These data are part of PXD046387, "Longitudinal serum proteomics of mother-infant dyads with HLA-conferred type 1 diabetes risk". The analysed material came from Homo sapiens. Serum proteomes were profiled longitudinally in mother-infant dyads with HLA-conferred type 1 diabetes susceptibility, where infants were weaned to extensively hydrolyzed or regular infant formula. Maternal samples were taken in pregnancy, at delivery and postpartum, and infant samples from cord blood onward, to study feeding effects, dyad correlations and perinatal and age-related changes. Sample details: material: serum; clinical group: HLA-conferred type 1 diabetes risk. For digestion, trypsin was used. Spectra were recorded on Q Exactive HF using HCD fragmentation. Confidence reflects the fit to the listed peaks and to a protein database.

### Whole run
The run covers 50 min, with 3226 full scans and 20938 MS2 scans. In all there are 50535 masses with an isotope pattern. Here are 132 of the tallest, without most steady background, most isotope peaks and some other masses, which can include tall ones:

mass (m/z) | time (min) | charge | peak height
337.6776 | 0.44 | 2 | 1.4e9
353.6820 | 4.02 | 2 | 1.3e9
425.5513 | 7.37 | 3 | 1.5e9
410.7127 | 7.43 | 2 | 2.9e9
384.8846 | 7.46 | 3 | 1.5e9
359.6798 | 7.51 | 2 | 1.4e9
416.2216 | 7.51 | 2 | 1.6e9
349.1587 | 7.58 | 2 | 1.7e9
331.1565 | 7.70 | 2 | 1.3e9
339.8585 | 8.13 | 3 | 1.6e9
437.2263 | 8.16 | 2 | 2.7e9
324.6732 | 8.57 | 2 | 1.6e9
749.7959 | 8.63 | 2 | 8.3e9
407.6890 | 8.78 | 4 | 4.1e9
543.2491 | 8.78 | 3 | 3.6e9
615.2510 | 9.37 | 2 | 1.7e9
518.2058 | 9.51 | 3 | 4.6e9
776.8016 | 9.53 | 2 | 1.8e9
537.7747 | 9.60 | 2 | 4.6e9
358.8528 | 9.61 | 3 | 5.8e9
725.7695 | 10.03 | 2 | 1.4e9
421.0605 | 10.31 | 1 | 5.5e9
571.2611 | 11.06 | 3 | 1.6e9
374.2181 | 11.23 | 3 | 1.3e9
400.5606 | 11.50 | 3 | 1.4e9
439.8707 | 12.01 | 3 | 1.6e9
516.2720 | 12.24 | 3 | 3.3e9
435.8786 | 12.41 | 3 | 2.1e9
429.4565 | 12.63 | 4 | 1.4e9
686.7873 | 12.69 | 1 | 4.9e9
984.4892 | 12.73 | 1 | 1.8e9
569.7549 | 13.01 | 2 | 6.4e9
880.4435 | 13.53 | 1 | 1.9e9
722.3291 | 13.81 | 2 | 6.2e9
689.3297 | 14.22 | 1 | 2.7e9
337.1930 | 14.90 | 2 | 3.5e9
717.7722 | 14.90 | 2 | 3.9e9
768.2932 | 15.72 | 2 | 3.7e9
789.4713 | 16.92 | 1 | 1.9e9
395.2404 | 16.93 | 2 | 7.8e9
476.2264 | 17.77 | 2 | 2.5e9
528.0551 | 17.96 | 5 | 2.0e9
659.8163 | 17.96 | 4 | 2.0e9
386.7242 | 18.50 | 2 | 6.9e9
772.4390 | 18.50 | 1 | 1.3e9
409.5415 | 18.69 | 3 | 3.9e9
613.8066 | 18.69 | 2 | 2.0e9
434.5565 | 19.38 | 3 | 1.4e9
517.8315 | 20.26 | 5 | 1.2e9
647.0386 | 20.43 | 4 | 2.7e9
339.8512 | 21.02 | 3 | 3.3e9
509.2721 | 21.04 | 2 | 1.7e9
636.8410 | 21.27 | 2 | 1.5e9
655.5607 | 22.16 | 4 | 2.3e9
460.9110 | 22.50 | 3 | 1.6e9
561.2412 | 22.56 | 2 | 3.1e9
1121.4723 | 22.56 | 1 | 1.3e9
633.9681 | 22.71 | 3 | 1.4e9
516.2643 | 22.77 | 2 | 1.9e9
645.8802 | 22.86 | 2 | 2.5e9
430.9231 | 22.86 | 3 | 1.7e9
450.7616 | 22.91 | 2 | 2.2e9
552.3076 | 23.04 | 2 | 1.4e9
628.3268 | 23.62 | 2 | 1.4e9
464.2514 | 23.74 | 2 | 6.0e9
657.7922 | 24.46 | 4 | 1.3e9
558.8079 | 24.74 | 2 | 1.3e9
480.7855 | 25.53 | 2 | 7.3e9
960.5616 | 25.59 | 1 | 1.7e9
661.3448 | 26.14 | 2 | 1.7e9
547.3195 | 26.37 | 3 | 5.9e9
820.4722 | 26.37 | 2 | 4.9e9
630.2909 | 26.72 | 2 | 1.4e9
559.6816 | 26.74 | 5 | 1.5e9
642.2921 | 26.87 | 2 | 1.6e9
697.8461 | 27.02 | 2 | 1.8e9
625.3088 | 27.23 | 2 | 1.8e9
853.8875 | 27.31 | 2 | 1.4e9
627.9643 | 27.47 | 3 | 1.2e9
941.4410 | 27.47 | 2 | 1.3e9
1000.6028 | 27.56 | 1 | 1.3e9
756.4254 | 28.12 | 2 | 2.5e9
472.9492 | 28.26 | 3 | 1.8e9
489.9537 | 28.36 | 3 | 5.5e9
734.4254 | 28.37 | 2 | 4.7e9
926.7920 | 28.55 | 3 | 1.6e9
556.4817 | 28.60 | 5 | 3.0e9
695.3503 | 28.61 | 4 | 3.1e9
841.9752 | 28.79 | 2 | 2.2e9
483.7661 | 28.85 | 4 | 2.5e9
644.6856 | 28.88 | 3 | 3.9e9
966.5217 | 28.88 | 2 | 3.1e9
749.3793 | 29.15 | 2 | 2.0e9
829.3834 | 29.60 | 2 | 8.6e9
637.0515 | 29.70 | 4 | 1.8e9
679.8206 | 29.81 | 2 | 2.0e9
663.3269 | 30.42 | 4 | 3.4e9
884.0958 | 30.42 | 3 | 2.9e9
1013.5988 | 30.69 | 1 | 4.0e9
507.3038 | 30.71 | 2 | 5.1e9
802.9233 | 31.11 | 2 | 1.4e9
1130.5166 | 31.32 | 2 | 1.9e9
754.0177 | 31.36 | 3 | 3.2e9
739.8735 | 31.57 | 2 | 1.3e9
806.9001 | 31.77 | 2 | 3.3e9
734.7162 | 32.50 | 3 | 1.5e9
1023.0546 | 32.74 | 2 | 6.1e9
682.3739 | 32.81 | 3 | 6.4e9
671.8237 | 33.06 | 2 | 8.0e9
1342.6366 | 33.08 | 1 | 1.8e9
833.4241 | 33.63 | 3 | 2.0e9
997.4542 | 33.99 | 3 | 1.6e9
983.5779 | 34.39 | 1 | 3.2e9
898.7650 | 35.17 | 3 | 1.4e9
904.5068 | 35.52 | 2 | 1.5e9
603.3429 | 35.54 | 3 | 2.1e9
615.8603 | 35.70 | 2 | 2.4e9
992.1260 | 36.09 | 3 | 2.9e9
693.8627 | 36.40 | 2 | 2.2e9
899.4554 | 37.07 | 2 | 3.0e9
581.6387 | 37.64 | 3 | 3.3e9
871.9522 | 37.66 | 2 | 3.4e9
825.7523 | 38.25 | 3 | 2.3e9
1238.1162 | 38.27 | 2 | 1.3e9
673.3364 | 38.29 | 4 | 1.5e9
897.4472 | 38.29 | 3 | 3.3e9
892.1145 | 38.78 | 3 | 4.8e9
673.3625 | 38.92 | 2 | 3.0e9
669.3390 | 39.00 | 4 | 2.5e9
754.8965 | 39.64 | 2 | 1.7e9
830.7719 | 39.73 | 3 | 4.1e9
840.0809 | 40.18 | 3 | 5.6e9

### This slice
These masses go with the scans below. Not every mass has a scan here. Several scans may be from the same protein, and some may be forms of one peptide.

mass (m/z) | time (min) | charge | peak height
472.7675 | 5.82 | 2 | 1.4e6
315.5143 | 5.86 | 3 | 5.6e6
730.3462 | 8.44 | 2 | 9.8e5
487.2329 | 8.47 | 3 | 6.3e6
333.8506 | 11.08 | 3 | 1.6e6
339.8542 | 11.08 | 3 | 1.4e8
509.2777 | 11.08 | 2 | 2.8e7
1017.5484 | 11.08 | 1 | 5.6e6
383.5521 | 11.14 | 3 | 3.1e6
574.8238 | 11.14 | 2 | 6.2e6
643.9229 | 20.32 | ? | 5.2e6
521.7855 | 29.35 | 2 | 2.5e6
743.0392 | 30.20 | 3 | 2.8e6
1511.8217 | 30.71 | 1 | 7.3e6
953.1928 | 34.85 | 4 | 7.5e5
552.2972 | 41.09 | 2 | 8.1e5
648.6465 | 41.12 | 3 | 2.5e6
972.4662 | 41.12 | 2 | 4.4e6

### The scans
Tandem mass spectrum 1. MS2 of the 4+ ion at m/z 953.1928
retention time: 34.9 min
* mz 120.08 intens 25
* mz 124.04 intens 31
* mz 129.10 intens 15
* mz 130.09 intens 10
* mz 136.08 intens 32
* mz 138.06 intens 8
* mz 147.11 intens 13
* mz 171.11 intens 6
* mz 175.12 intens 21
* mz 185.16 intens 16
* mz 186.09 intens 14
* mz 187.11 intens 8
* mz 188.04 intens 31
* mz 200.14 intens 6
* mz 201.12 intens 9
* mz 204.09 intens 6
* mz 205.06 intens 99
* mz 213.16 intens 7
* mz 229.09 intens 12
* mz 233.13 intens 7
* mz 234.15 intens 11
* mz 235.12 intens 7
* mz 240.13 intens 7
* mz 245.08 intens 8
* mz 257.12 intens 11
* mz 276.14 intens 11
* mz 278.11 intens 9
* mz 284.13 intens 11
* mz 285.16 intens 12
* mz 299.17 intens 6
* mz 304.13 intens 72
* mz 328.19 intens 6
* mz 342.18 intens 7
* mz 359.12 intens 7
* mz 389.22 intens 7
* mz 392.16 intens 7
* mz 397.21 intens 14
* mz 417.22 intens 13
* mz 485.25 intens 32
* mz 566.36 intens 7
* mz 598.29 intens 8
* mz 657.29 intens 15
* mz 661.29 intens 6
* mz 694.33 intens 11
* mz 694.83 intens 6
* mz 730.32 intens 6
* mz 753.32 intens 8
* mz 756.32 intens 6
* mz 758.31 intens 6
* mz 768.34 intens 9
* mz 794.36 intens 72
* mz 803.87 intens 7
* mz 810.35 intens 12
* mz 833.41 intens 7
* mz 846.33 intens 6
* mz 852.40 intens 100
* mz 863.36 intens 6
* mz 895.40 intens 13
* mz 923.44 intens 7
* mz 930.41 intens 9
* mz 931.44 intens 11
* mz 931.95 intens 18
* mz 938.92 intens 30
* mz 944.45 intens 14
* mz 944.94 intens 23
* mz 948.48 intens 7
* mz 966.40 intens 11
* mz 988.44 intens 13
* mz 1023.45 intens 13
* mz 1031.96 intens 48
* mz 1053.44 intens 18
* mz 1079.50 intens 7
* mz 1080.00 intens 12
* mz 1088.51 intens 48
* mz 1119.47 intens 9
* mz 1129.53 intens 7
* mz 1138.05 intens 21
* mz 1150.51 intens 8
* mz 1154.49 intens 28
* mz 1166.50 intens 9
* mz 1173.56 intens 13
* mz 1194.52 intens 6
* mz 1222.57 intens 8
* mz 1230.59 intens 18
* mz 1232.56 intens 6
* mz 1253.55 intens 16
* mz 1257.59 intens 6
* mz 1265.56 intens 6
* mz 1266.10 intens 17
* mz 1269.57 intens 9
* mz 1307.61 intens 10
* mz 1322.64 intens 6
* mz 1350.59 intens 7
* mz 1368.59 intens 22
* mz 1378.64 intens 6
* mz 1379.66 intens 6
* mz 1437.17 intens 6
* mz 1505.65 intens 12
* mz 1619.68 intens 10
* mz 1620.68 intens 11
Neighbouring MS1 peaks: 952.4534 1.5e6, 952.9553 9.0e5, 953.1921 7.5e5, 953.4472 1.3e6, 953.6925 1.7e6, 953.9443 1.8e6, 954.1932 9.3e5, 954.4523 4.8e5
Assignments: 205.06 = b2, 304.13 = b3, 794.36 = y6, 1088.51 = y20²⁺, 1031.96 = y19²⁺, 136.08 = imm(Y), 485.25 = y3, 938.92 = y17²⁺, 1154.49 = y10, 120.08 = imm(F), 1368.59 = y12, 175.12 = y1, 1138.05 = y21²⁺, 1053.44 = y9, 1230.59 = y23²⁺, 1266.10 = y24²⁺, 1253.55 = y11, 185.16 = int VL-CO, 657.29 = y5, 186.09 = int AN, 1173.56 = y22²⁺, 988.44 = y18²⁺, 895.40 = y16²⁺, 1023.45 = y19-NH3²⁺, 417.22 = b4, 229.09 = int NN, 1505.65 = y13, 285.16 = int NAV, 810.35 = y14²⁺, 1080.00 = y20-NH3²⁺, 966.40 = y8, 276.14 = a3, 1620.68 = y14 iso1, 257.12 = int ANA, 1619.68 = y14, 1166.50 = b10, 201.12 = int IS, 278.11 = int NY, 930.41 = y17-NH3²⁺, 753.32 = y13²⁺, 187.11 = int SV, 245.08 = int DE, 213.16 = int VL, 342.18 = int NNL, 389.22 = a4, 359.12 = int DEN, 1079.50 = y20-H2O²⁺, 1350.59 = b12, 392.16 = int NYN, 240.13 = b3-CH4SO, 1129.53 = y21-NH3²⁺, 1379.66 = y26²⁺, 661.29 = b6, 299.17 = int NLA, 1322.64 = y25²⁺, 758.31 = b7-NH3, 328.19 = int VLD, 171.11 = int AV, 1257.59 = y24-NH3²⁺
Assignment: GM(+15.99)VLDENYNNLANAVISVSGINHDVTSGDHGDYFR (99%)
Protein: Carboxypeptidase N catalytic chain (CPN1, P15169)

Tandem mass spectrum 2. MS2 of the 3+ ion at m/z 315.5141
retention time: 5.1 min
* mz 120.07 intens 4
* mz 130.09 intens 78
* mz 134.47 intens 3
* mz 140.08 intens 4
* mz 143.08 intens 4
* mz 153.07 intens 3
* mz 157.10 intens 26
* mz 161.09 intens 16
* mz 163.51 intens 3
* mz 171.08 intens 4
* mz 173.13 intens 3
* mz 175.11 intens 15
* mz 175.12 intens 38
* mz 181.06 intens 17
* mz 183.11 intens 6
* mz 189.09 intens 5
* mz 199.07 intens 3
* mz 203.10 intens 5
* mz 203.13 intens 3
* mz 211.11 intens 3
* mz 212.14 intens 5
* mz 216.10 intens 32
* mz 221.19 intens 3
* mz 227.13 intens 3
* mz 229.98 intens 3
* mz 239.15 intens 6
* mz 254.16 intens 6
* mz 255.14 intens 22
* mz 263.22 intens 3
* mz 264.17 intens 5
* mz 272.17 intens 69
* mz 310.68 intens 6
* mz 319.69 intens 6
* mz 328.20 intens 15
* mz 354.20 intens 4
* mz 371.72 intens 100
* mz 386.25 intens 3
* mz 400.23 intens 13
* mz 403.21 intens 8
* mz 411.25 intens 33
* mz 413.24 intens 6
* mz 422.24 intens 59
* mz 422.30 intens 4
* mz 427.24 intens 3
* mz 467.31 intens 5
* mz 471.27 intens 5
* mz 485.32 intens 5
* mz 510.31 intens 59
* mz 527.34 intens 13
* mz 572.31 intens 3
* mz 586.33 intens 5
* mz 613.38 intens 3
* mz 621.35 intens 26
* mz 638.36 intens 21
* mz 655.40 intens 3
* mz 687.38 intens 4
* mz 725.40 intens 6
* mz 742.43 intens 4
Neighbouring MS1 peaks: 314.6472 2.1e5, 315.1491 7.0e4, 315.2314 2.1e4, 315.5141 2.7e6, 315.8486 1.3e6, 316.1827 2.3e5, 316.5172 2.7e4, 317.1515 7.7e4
Assignments: 371.72 = y6²⁺, 272.17 = y2, 510.31 = y4-NH3, 422.24 = y7²⁺, 175.12 = y1, 411.25 = y3-NH3, 216.10 = int SQ, 255.14 = y2-NH3, 161.09 = int TS-CO, 328.20 = y5²⁺, 175.11 = a2, 527.34 = y4, 725.40 = y6-NH3, 413.24 = y7-H2O²⁺, 319.69 = y5-NH3²⁺, 254.16 = y2-H2O, 189.09 = int TS, 264.17 = y4²⁺, 471.27 = int SQVR, 203.10 = b2, 742.43 = y6, 171.08 = int TS-H2O, 655.40 = y5
Assignment: TTSQVRPR (99%)
Protein: Platelet factor 4 (PF4, P02776) (or a close relative)

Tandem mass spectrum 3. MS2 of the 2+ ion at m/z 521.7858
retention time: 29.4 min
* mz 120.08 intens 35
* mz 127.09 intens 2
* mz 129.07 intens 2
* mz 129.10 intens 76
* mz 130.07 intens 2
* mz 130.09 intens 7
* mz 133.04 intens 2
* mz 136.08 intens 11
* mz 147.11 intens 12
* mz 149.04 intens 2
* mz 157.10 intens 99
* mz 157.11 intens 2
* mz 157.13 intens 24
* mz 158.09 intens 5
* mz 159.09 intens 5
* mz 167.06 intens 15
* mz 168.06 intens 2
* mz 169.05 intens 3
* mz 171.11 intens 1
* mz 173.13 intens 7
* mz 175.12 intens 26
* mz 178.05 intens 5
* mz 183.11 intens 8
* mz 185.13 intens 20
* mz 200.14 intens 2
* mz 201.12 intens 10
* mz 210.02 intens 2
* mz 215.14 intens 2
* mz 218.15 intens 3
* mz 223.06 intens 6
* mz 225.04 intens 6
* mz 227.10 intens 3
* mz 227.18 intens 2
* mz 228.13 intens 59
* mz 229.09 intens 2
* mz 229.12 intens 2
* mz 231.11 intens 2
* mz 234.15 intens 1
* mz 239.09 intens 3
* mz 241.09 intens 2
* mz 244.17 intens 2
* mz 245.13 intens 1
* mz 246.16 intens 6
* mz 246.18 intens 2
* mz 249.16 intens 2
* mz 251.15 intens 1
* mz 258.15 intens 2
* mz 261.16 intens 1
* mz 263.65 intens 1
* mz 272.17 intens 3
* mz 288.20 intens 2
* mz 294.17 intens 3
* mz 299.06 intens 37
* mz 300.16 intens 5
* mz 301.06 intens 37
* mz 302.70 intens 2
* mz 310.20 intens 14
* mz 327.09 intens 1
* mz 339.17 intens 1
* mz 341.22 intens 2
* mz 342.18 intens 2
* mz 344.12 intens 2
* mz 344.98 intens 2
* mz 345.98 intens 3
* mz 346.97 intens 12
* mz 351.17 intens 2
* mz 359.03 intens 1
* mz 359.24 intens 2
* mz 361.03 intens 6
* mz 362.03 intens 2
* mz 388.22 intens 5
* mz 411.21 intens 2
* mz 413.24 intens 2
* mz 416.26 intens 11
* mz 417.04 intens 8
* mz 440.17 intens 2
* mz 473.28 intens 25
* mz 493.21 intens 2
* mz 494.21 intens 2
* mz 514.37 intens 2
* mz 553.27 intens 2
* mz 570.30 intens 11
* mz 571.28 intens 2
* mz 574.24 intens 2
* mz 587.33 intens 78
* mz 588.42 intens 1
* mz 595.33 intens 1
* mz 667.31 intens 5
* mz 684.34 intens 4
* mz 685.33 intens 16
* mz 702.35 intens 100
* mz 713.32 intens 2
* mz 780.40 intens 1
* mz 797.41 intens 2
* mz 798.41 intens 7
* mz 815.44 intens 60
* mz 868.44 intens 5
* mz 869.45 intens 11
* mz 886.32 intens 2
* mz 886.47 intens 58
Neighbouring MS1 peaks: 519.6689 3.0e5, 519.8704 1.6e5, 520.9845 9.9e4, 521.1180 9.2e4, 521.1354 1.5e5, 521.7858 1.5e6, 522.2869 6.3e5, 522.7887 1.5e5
Assignments: 702.35 = y7, 157.10 = b1, 587.33 = y6, 129.10 = a1, 815.44 = y8, 228.13 = b2, 886.47 = y9, 175.12 = y1, 473.28 = y5, 157.13 = int AL-CO, 185.13 = int AL, 685.33 = y7-NH3, 416.26 = y4, 869.45 = y9-NH3, 201.12 = int LD-CO, 798.41 = y8-NH3, 246.16 = y2, 300.16 = int ALD, 667.31 = b7-NH3, 158.09 = y1-NH3, 294.17 = y6²⁺, 341.22 = b3, 344.12 = int DNGG, 359.24 = y3, 229.09 = int NGG, 200.14 = a2, 342.18 = int NGGL, 229.12 = int LD, 797.41 = b8, 171.11 = int GL
Assignment: (+43.01)-LALDNGGLAR (85%)
Protein: Inter-alpha-trypsin inhibitor heavy chain H4 (ITIH4, Q14624)

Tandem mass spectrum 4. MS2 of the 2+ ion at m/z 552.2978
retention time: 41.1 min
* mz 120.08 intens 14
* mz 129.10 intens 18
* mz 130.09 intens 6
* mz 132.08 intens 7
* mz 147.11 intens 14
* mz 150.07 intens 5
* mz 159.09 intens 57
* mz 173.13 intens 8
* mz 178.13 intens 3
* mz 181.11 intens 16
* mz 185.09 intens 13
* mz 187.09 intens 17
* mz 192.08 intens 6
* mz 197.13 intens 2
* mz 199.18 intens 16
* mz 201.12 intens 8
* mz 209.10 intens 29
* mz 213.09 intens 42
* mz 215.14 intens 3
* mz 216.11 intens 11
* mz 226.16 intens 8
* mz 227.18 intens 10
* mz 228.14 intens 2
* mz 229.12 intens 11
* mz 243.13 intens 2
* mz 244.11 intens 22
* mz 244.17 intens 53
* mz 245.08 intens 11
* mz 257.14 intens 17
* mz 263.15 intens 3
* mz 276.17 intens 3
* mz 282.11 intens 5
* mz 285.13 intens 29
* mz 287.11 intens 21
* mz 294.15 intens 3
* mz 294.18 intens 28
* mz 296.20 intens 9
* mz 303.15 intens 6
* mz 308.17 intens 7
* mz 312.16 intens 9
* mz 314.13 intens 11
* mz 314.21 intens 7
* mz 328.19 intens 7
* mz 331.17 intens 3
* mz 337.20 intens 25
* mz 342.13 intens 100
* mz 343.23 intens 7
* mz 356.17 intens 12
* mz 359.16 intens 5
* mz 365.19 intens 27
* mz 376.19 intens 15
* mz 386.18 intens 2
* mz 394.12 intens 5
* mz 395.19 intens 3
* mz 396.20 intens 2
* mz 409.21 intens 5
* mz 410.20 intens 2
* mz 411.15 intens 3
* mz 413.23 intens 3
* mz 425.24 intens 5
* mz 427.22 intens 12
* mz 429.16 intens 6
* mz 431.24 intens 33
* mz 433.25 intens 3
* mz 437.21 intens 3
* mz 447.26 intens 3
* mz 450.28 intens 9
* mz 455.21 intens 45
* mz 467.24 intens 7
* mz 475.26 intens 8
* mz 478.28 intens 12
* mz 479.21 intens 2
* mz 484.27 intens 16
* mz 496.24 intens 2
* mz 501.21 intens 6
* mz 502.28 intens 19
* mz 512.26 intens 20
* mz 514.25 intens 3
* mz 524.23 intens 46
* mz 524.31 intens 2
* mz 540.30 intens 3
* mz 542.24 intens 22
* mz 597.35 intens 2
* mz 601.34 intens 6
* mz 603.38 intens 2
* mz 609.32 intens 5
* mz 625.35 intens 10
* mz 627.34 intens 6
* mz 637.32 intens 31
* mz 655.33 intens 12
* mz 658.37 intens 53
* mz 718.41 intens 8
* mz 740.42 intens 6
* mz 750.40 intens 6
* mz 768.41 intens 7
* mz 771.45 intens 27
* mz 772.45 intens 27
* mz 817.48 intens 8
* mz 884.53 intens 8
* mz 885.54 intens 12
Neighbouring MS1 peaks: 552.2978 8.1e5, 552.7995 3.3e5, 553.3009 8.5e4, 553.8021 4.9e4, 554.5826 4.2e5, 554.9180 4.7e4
Assignments: 159.09 = imm(W), 244.17 = y2, 287.11 = b2, 502.28 = y8²⁺, 129.10 = y1-H2O, 147.11 = y1, 120.08 = imm(F), 718.41 = y6, 817.48 = y7, 226.16 = y2-H2O, 343.23 = y3, 501.21 = b4, 130.09 = y1-NH3, 386.18 = b3, 603.38 = y5
Assignment: (+43.01)-GWVDLFVPK (75%)
Protein: Thyroxine-binding globulin (SERPINA7, P05543), if the peptide is right

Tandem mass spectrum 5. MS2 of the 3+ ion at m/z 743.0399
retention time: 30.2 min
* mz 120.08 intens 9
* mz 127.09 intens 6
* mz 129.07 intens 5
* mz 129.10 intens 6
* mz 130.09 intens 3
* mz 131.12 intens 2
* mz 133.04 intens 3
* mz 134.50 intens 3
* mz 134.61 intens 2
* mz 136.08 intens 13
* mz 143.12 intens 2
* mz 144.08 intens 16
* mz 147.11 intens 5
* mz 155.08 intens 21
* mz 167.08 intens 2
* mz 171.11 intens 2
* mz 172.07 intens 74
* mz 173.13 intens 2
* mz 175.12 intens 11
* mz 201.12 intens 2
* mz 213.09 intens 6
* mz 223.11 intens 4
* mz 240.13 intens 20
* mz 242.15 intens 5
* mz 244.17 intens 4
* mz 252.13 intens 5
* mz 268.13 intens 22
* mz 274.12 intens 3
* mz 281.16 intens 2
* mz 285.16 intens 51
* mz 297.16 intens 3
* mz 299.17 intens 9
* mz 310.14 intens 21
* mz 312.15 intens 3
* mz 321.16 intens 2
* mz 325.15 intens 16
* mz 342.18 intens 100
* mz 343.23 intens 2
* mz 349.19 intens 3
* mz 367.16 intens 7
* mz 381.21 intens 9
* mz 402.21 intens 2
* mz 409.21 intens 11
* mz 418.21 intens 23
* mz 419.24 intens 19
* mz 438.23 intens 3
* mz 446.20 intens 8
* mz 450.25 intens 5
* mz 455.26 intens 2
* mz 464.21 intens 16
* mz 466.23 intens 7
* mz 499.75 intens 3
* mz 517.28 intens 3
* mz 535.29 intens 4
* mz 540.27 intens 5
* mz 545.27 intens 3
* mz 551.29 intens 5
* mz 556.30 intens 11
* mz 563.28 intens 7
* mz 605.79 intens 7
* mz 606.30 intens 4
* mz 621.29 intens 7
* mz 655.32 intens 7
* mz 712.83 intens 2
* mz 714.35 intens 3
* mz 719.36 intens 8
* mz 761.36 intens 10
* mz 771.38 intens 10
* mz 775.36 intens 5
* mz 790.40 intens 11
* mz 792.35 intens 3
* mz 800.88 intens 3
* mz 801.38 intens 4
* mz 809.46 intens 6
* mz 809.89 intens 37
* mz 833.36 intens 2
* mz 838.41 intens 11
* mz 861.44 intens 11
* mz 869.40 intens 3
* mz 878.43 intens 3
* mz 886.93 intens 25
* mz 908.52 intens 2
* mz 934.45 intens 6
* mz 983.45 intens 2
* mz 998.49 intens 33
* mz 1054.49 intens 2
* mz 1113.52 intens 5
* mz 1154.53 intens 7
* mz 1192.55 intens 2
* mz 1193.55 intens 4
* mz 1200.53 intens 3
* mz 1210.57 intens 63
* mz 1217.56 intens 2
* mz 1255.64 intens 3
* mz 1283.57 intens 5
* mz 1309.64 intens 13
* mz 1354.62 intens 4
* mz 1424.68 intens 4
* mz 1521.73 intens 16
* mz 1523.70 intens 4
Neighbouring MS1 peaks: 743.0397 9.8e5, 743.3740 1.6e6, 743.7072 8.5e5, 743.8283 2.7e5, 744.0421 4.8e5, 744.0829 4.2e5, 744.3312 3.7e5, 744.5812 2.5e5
Assignments: 342.18 = b3, 172.07 = b1, 1210.57 = y10, 285.16 = b2, 809.89 = y14²⁺, 998.49 = y8, 886.93 = y16²⁺, 268.13 = b2-NH3, 155.08 = int PG, 310.14 = int PPD, 419.24 = y3, 144.08 = a1, 464.21 = int PGPPD, 325.15 = b3-NH3, 1521.73 = y13, 1309.64 = y11, 136.08 = imm(Y), 175.12 = y1, 790.40 = y6, 556.30 = y4, 861.44 = y7, 409.21 = int PPDV, 838.41 = y15²⁺, 761.36 = y13²⁺, 120.08 = imm(F), 719.36 = y5, 621.29 = int PPDVPD, 563.28 = int PGPPDV, 605.79 = y10²⁺, 367.16 = int GPPD, 655.32 = y11²⁺, 213.09 = int PD, 127.09 = int PG-CO, 252.13 = int PGP, 1113.52 = y9, 1193.55 = y10-NH3, 801.38 = y14-NH3²⁺, 535.29 = b5-NH3, 1424.68 = y12, 312.15 = int PDV, 499.75 = y8²⁺, 438.23 = b4-NH3, 800.88 = y14-H2O²⁺, 349.19 = int PGPP, 455.26 = b4, 712.83 = y12²⁺, 171.11 = int LG, 1192.55 = y10-H2O, 402.21 = y3-NH3, 143.12 = int LG-CO
Assignment: (+43.01)-QLGLPGPPDVPDHAAYHPFR (90%)
Protein: Inter-alpha-trypsin inhibitor heavy chain H4 (ITIH4, Q14624)

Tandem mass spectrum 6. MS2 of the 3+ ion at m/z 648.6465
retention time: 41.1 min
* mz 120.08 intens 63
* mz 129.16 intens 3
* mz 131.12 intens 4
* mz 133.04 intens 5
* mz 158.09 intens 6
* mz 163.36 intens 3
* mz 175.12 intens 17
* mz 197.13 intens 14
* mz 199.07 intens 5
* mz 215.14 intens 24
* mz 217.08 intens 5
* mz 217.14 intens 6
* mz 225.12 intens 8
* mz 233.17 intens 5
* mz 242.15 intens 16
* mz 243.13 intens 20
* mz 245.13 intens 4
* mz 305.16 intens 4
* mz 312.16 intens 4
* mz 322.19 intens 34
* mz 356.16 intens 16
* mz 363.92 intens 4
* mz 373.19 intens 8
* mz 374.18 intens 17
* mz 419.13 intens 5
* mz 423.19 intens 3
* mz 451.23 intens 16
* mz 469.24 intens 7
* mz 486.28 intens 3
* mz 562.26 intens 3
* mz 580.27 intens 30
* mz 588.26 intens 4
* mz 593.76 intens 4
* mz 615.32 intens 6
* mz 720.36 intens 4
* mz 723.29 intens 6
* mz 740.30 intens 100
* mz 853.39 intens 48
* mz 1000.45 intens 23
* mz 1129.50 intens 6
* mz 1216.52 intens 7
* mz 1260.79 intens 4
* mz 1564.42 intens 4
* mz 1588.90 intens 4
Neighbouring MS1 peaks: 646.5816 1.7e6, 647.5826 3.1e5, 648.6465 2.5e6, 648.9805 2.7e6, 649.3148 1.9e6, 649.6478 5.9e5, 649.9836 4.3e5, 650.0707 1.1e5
Assignments: 740.30 = y5, 120.08 = imm(F), 853.39 = y6, 322.19 = y2, 580.27 = y4, 215.14 = a2, 1000.45 = y7, 243.13 = b2, 374.18 = b3, 175.12 = y1, 242.15 = int LQ, 356.16 = b3-H2O, 451.23 = y3, 373.19 = int MLQ, 225.12 = b2-H2O, 1216.52 = y9, 469.24 = b4-H2O, 158.09 = y1-NH3, 217.14 = int LM-CO, 1129.50 = y8, 615.32 = b5, 217.08 = int SE, 199.07 = int SE-H2O, 133.04 = imm(C(cam)), 245.13 = int LM, 305.16 = y2-NH3, 562.26 = y4-H2O
Assignment: ELMLQLSEFLC(+57.02)EEFR (99%)
Protein: Carboxypeptidase N catalytic chain (CPN1, P15169)

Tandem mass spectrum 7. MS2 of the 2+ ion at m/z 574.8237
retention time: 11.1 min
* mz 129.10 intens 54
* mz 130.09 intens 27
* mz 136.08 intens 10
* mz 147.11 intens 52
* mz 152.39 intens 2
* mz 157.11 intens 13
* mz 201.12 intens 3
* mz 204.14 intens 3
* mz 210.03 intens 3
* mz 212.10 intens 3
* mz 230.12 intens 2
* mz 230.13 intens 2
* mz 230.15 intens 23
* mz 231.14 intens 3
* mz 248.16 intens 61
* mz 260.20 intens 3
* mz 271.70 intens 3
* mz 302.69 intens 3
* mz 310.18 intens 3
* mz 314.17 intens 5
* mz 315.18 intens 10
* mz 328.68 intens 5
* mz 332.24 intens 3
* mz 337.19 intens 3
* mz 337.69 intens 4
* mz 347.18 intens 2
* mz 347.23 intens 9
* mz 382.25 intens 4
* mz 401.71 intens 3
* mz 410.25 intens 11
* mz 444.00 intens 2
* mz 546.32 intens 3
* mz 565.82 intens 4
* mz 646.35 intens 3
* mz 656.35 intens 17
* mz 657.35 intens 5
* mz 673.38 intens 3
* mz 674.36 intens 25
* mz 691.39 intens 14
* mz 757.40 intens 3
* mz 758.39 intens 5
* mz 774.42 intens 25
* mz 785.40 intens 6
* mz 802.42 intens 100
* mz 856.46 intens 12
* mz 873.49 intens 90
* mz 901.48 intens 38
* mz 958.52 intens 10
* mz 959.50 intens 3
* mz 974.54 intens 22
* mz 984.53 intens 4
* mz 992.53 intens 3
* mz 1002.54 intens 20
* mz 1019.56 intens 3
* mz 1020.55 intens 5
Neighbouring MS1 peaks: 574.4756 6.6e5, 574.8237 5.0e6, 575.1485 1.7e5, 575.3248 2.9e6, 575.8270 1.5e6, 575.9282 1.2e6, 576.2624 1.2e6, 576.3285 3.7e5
Assignments: 802.42 = b7, 873.49 = a8, 248.16 = y2, 129.10 = y1-H2O, 147.11 = y1, 901.48 = b8, 130.09 = y1-NH3, 674.36 = b6, 774.42 = a7, 230.15 = y2-H2O, 974.54 = y9-H2O, 1002.54 = b9, 656.35 = b6-H2O, 410.25 = b4, 136.08 = imm(Y), 347.23 = y3, 785.40 = b7-NH3, 328.68 = b6-H2O²⁺, 984.53 = b9-H2O, 337.69 = b6²⁺, 382.25 = a4, 565.82 = precursor-H2O²⁺, 201.12 = int VT, 231.14 = y2-NH3, 401.71 = b7²⁺
Assignment: RPGVYTQVTK (99%)
Protein: Factor VII-activating protease (HABP2, Q14520)

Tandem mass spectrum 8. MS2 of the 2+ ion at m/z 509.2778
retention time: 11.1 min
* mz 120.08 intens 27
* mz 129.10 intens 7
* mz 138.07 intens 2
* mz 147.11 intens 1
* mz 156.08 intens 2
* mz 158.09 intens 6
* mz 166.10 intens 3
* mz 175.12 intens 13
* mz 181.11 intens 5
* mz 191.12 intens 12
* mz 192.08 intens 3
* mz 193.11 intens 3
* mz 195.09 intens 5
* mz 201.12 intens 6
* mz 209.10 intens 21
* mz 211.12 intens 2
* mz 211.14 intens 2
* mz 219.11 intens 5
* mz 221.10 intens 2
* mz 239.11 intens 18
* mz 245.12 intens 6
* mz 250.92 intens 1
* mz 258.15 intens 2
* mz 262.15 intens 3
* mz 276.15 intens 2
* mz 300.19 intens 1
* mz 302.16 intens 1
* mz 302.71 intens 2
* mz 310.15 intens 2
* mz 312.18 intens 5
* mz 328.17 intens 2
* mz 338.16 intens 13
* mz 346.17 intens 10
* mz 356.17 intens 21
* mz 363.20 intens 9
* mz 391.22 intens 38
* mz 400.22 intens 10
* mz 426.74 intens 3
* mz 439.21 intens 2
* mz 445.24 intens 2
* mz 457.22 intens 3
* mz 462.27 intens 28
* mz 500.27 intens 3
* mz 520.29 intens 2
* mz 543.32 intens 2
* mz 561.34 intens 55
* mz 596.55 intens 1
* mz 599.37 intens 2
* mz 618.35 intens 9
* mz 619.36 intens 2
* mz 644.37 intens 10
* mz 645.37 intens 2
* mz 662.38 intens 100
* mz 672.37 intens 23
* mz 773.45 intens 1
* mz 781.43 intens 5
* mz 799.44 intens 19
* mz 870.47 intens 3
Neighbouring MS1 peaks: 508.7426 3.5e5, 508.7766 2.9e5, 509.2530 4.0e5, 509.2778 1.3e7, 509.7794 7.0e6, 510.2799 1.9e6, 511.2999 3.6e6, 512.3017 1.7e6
Assignments: 662.38 = y6, 561.34 = y5, 391.22 = y7-H2O²⁺, 462.27 = y4, 120.08 = imm(F), 356.17 = b3, 209.10 = int AH, 799.44 = y7, 239.11 = int HT, 175.12 = y1, 338.16 = b3-H2O, 191.12 = a2, 400.22 = y7²⁺, 644.37 = y6-H2O, 346.17 = y3-NH3, 363.20 = y3, 201.12 = int TV, 158.09 = y1-NH3, 245.12 = y2-NH3, 781.43 = y7-H2O, 181.11 = int AH-CO, 219.11 = b2, 870.47 = y8, 426.74 = y8-H2O²⁺, 500.27 = precursor-H2O²⁺, 262.15 = y2, 457.22 = b4, 221.10 = int HT-H2O, 310.15 = int AHT, 439.21 = b4-H2O, 445.24 = y4-NH3, 211.12 = int HT-CO, 543.32 = y5-H2O, 300.19 = int TVV
Assignment: FAHTVVTSR (99%)
Protein: Inter-alpha-trypsin inhibitor heavy chain H4 (ITIH4, Q14624)

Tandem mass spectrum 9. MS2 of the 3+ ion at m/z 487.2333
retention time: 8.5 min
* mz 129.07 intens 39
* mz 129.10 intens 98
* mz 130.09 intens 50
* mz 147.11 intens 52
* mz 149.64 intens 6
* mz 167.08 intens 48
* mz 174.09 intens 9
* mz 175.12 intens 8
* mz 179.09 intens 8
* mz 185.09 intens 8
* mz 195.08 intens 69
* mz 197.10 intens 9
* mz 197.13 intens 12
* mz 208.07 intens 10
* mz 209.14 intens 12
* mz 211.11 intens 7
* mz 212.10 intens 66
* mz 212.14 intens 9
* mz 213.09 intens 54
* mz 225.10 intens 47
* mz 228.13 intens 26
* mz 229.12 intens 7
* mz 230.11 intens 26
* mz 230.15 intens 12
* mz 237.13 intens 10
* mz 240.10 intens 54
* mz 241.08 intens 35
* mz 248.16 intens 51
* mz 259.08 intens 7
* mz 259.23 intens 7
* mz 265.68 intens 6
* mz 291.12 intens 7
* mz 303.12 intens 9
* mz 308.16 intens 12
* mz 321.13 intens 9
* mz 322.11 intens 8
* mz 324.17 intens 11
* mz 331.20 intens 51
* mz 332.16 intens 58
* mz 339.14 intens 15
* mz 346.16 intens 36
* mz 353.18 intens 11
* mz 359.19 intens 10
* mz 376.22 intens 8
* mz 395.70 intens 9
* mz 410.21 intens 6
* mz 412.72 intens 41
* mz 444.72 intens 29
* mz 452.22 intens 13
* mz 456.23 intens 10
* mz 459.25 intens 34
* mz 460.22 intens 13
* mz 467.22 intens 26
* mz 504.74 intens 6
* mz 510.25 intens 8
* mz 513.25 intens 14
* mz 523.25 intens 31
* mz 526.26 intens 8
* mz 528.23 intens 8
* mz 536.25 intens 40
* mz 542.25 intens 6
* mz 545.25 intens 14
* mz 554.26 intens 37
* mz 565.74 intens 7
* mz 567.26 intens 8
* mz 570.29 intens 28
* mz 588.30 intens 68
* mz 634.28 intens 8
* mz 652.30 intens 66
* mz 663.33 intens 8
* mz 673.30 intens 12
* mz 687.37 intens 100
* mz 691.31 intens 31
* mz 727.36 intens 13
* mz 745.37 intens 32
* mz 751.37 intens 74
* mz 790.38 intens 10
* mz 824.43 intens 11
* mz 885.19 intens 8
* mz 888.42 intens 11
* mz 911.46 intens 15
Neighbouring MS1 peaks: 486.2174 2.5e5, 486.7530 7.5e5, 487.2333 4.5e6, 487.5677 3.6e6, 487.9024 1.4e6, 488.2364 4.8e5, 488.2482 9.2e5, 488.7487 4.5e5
Assignments: 687.37 = y6-CH4SO, 129.10 = y1-H2O, 751.37 = y6, 588.30 = y5-CH4SO, 652.30 = y5, 240.10 = b2-H2O, 147.11 = y1, 248.16 = y2, 130.09 = y1-NH3, 412.72 = y7-CH4SO²⁺, 536.25 = y9-H2O²⁺, 554.26 = b5-H2O, 346.16 = b6-H2O²⁺, 241.08 = b2-NH3, 459.25 = y4-CH4SO, 523.25 = y4, 691.31 = b6-H2O, 444.72 = y7²⁺, 467.22 = b4-H2O, 230.11 = a2, 339.14 = int NSH, 911.46 = y8-CH4SO, 513.25 = y9-CH4SO²⁺, 545.25 = y9²⁺, 452.22 = int INSH, 460.22 = b8-H2O²⁺, 230.15 = y2-H2O, 353.18 = b3-H2O, 888.42 = y7, 824.43 = y7-CH4SO, 324.17 = int SHV, 790.38 = b7-H2O, 359.19 = y3-NH3, 395.70 = b7-H2O²⁺, 321.13 = int NSH-H2O, 634.28 = y5-H2O, 376.22 = y3
Assignment: QEINSHVEM(+15.99)QTK (99%)
Protein: Thyroxine-binding globulin (SERPINA7, P05543)

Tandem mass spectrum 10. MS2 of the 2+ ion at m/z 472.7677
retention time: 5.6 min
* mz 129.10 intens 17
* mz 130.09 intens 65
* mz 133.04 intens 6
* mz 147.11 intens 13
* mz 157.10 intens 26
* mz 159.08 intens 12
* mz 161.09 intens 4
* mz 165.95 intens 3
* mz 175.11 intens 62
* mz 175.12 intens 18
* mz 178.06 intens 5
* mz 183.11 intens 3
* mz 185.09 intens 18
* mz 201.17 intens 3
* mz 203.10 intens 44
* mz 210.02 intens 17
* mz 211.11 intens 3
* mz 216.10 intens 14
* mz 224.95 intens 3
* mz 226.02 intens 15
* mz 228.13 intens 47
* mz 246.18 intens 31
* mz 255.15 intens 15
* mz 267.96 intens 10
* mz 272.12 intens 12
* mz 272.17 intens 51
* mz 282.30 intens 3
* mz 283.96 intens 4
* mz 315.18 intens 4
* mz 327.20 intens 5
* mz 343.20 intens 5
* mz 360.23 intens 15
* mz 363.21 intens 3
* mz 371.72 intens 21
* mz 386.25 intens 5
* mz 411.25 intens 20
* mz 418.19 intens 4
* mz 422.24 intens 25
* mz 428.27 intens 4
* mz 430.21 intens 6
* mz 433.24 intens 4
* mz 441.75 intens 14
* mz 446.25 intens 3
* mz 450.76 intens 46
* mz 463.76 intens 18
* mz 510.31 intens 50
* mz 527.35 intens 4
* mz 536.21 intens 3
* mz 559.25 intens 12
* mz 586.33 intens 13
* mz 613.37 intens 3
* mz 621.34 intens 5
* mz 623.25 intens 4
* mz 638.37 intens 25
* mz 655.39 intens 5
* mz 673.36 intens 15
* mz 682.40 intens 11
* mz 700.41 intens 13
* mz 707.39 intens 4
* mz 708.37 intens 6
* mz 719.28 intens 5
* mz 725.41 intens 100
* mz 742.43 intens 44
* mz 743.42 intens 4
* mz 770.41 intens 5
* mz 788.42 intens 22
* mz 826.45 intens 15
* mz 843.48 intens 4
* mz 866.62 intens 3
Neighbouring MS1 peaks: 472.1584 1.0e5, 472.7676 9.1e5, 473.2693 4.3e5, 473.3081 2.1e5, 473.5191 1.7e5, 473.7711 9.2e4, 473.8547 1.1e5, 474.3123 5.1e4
Same neutral mass as scan 2, in a different charge state and at about the same time. The peaks in common include scan 2's b2, y1, y2, y4, y5, y6, y6²⁺ and y7²⁺.
Assignments: 725.41 = y6-NH3, 175.11 = a2, 272.17 = y2, 510.31 = y4-NH3, 228.13 = int QV, 203.10 = b2, 742.43 = y6, 422.24 = y7²⁺, 638.37 = y5-NH3, 371.72 = y6²⁺, 411.25 = y3-NH3, 463.76 = precursor-H2O²⁺, 175.12 = y1, 185.09 = b2-H2O, 255.15 = y2-NH3, 826.45 = y7-NH3, 673.36 = b6, 216.10 = int SQ, 272.12 = b3-H2O, 655.39 = y5, 770.41 = b7, 428.27 = y3, 843.48 = y7, 418.19 = b4, 527.35 = y4, 363.21 = y6-NH3²⁺
Assignment: TTSQVRPR (99%)
Protein: Platelet factor 4 (PF4, P02776) (or a close relative)

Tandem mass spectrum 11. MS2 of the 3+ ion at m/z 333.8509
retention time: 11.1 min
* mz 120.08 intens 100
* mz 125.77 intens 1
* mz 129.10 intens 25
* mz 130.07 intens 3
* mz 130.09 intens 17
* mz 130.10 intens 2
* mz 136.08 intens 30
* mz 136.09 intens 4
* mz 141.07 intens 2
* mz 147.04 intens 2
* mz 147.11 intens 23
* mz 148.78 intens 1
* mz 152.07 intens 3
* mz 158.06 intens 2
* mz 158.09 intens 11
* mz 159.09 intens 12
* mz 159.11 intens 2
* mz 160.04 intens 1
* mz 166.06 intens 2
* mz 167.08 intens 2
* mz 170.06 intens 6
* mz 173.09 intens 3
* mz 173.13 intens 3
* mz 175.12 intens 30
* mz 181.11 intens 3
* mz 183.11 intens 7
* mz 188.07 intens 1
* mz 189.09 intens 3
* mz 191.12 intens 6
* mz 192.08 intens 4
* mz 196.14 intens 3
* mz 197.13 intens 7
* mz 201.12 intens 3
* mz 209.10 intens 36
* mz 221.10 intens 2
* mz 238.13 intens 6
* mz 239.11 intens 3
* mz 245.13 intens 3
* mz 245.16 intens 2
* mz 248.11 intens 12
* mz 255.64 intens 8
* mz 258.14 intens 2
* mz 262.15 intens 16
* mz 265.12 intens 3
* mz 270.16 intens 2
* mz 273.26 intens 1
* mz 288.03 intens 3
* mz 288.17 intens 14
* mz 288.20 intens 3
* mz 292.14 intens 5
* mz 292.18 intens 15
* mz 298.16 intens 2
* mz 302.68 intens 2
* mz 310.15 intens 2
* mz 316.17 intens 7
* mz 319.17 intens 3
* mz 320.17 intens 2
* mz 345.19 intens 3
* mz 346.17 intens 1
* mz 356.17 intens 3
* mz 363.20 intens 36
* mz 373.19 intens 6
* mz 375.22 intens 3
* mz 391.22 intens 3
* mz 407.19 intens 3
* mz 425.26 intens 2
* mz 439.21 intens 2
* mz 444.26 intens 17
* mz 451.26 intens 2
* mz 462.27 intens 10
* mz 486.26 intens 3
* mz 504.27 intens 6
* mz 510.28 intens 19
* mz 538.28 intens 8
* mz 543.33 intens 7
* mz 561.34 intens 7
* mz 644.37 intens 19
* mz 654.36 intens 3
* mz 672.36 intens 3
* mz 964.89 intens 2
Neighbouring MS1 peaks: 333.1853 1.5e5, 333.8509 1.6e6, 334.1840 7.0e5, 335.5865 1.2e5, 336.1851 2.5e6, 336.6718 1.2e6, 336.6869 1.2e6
Against scan 8, this peptide measures about 18.01 Da lighter. The peaks in common include that scan's b3, y1, y2, y3, y4 and y5. Moved by the same mass, divided by the ion's charge: scan 8's b4 to 439.21, y6 to 644.37, y7²⁺ to 391.22.
Assignments: 120.08 = imm(F), 363.20 = y3, 209.10 = int AH, 175.12 = y1, 644.37 = y6, 510.28 = a5, 444.26 = y4-H2O, 262.15 = y2, 158.09 = y1-NH3, 462.27 = y4, 538.28 = b5, 183.11 = int T(-18.01)V, 543.33 = y5-H2O, 561.34 = y5, 191.12 = a2, 292.14 = int AHT(-18.01), 173.13 = int VT-CO, 245.13 = y2-NH3, 391.22 = y7²⁺, 181.11 = int AH-CO, 345.19 = y3-H2O, 356.17 = b3, 319.17 = b6²⁺, 201.12 = int VT, 189.09 = int TS, 221.10 = int HT(-18.01), 320.17 = int HT(-18.01)V, 439.21 = b4, 346.17 = y3-NH3
Assignment: FAHT(-18.01)VVTSR (90%)
Protein: Inter-alpha-trypsin inhibitor heavy chain H4 (ITIH4, Q14624)

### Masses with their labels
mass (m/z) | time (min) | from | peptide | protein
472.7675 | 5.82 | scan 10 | TTSQVRPR | PF4 (or a close relative)
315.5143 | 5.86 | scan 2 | TTSQVRPR | PF4 (or a close relative)
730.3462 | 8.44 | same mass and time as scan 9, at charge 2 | QEINSHVEM(+15.99)QTK | SERPINA7
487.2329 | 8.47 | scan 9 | QEINSHVEM(+15.99)QTK | SERPINA7
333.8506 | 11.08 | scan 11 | FAHT(-18.01)VVTSR | ITIH4
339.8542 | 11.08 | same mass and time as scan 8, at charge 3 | FAHTVVTSR | ITIH4
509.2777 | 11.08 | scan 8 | FAHTVVTSR | ITIH4
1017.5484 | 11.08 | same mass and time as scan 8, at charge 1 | FAHTVVTSR | ITIH4
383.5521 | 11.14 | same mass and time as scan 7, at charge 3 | RPGVYTQVTK | HABP2
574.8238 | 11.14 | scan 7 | RPGVYTQVTK | HABP2
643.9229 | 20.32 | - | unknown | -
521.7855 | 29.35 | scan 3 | (+43.01)-LALDNGGLAR | ITIH4
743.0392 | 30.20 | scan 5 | (+43.01)-QLGLPGPPDVPDHAAYHPFR | ITIH4
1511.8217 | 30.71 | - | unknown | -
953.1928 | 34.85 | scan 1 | GM(+15.99)VLDENYNNLANAVISVSGINHDVTSGDHGDYFR | CPN1
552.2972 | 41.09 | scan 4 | (+43.01)-GWVDLFVPK (uncertain) | SERPINA7, if the peptide is right
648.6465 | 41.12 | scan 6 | ELMLQLSEFLC(+57.02)EEFR | CPN1
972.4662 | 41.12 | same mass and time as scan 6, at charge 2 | ELMLQLSEFLC(+57.02)EEFR | CPN1

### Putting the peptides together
- Scans 1 and 6: 2 peptides of Carboxypeptidase N catalytic chain (CPN1, P15169). These scans cover residues 94-108 and 344-378 of its 458 residues.
- Scans 3, 5, 8 and 11: 3 peptides of Inter-alpha-trypsin inhibitor heavy chain H4 (ITIH4, Q14624). These scans cover residues 48-56, 429-438 and 669-688 of its 930 residues.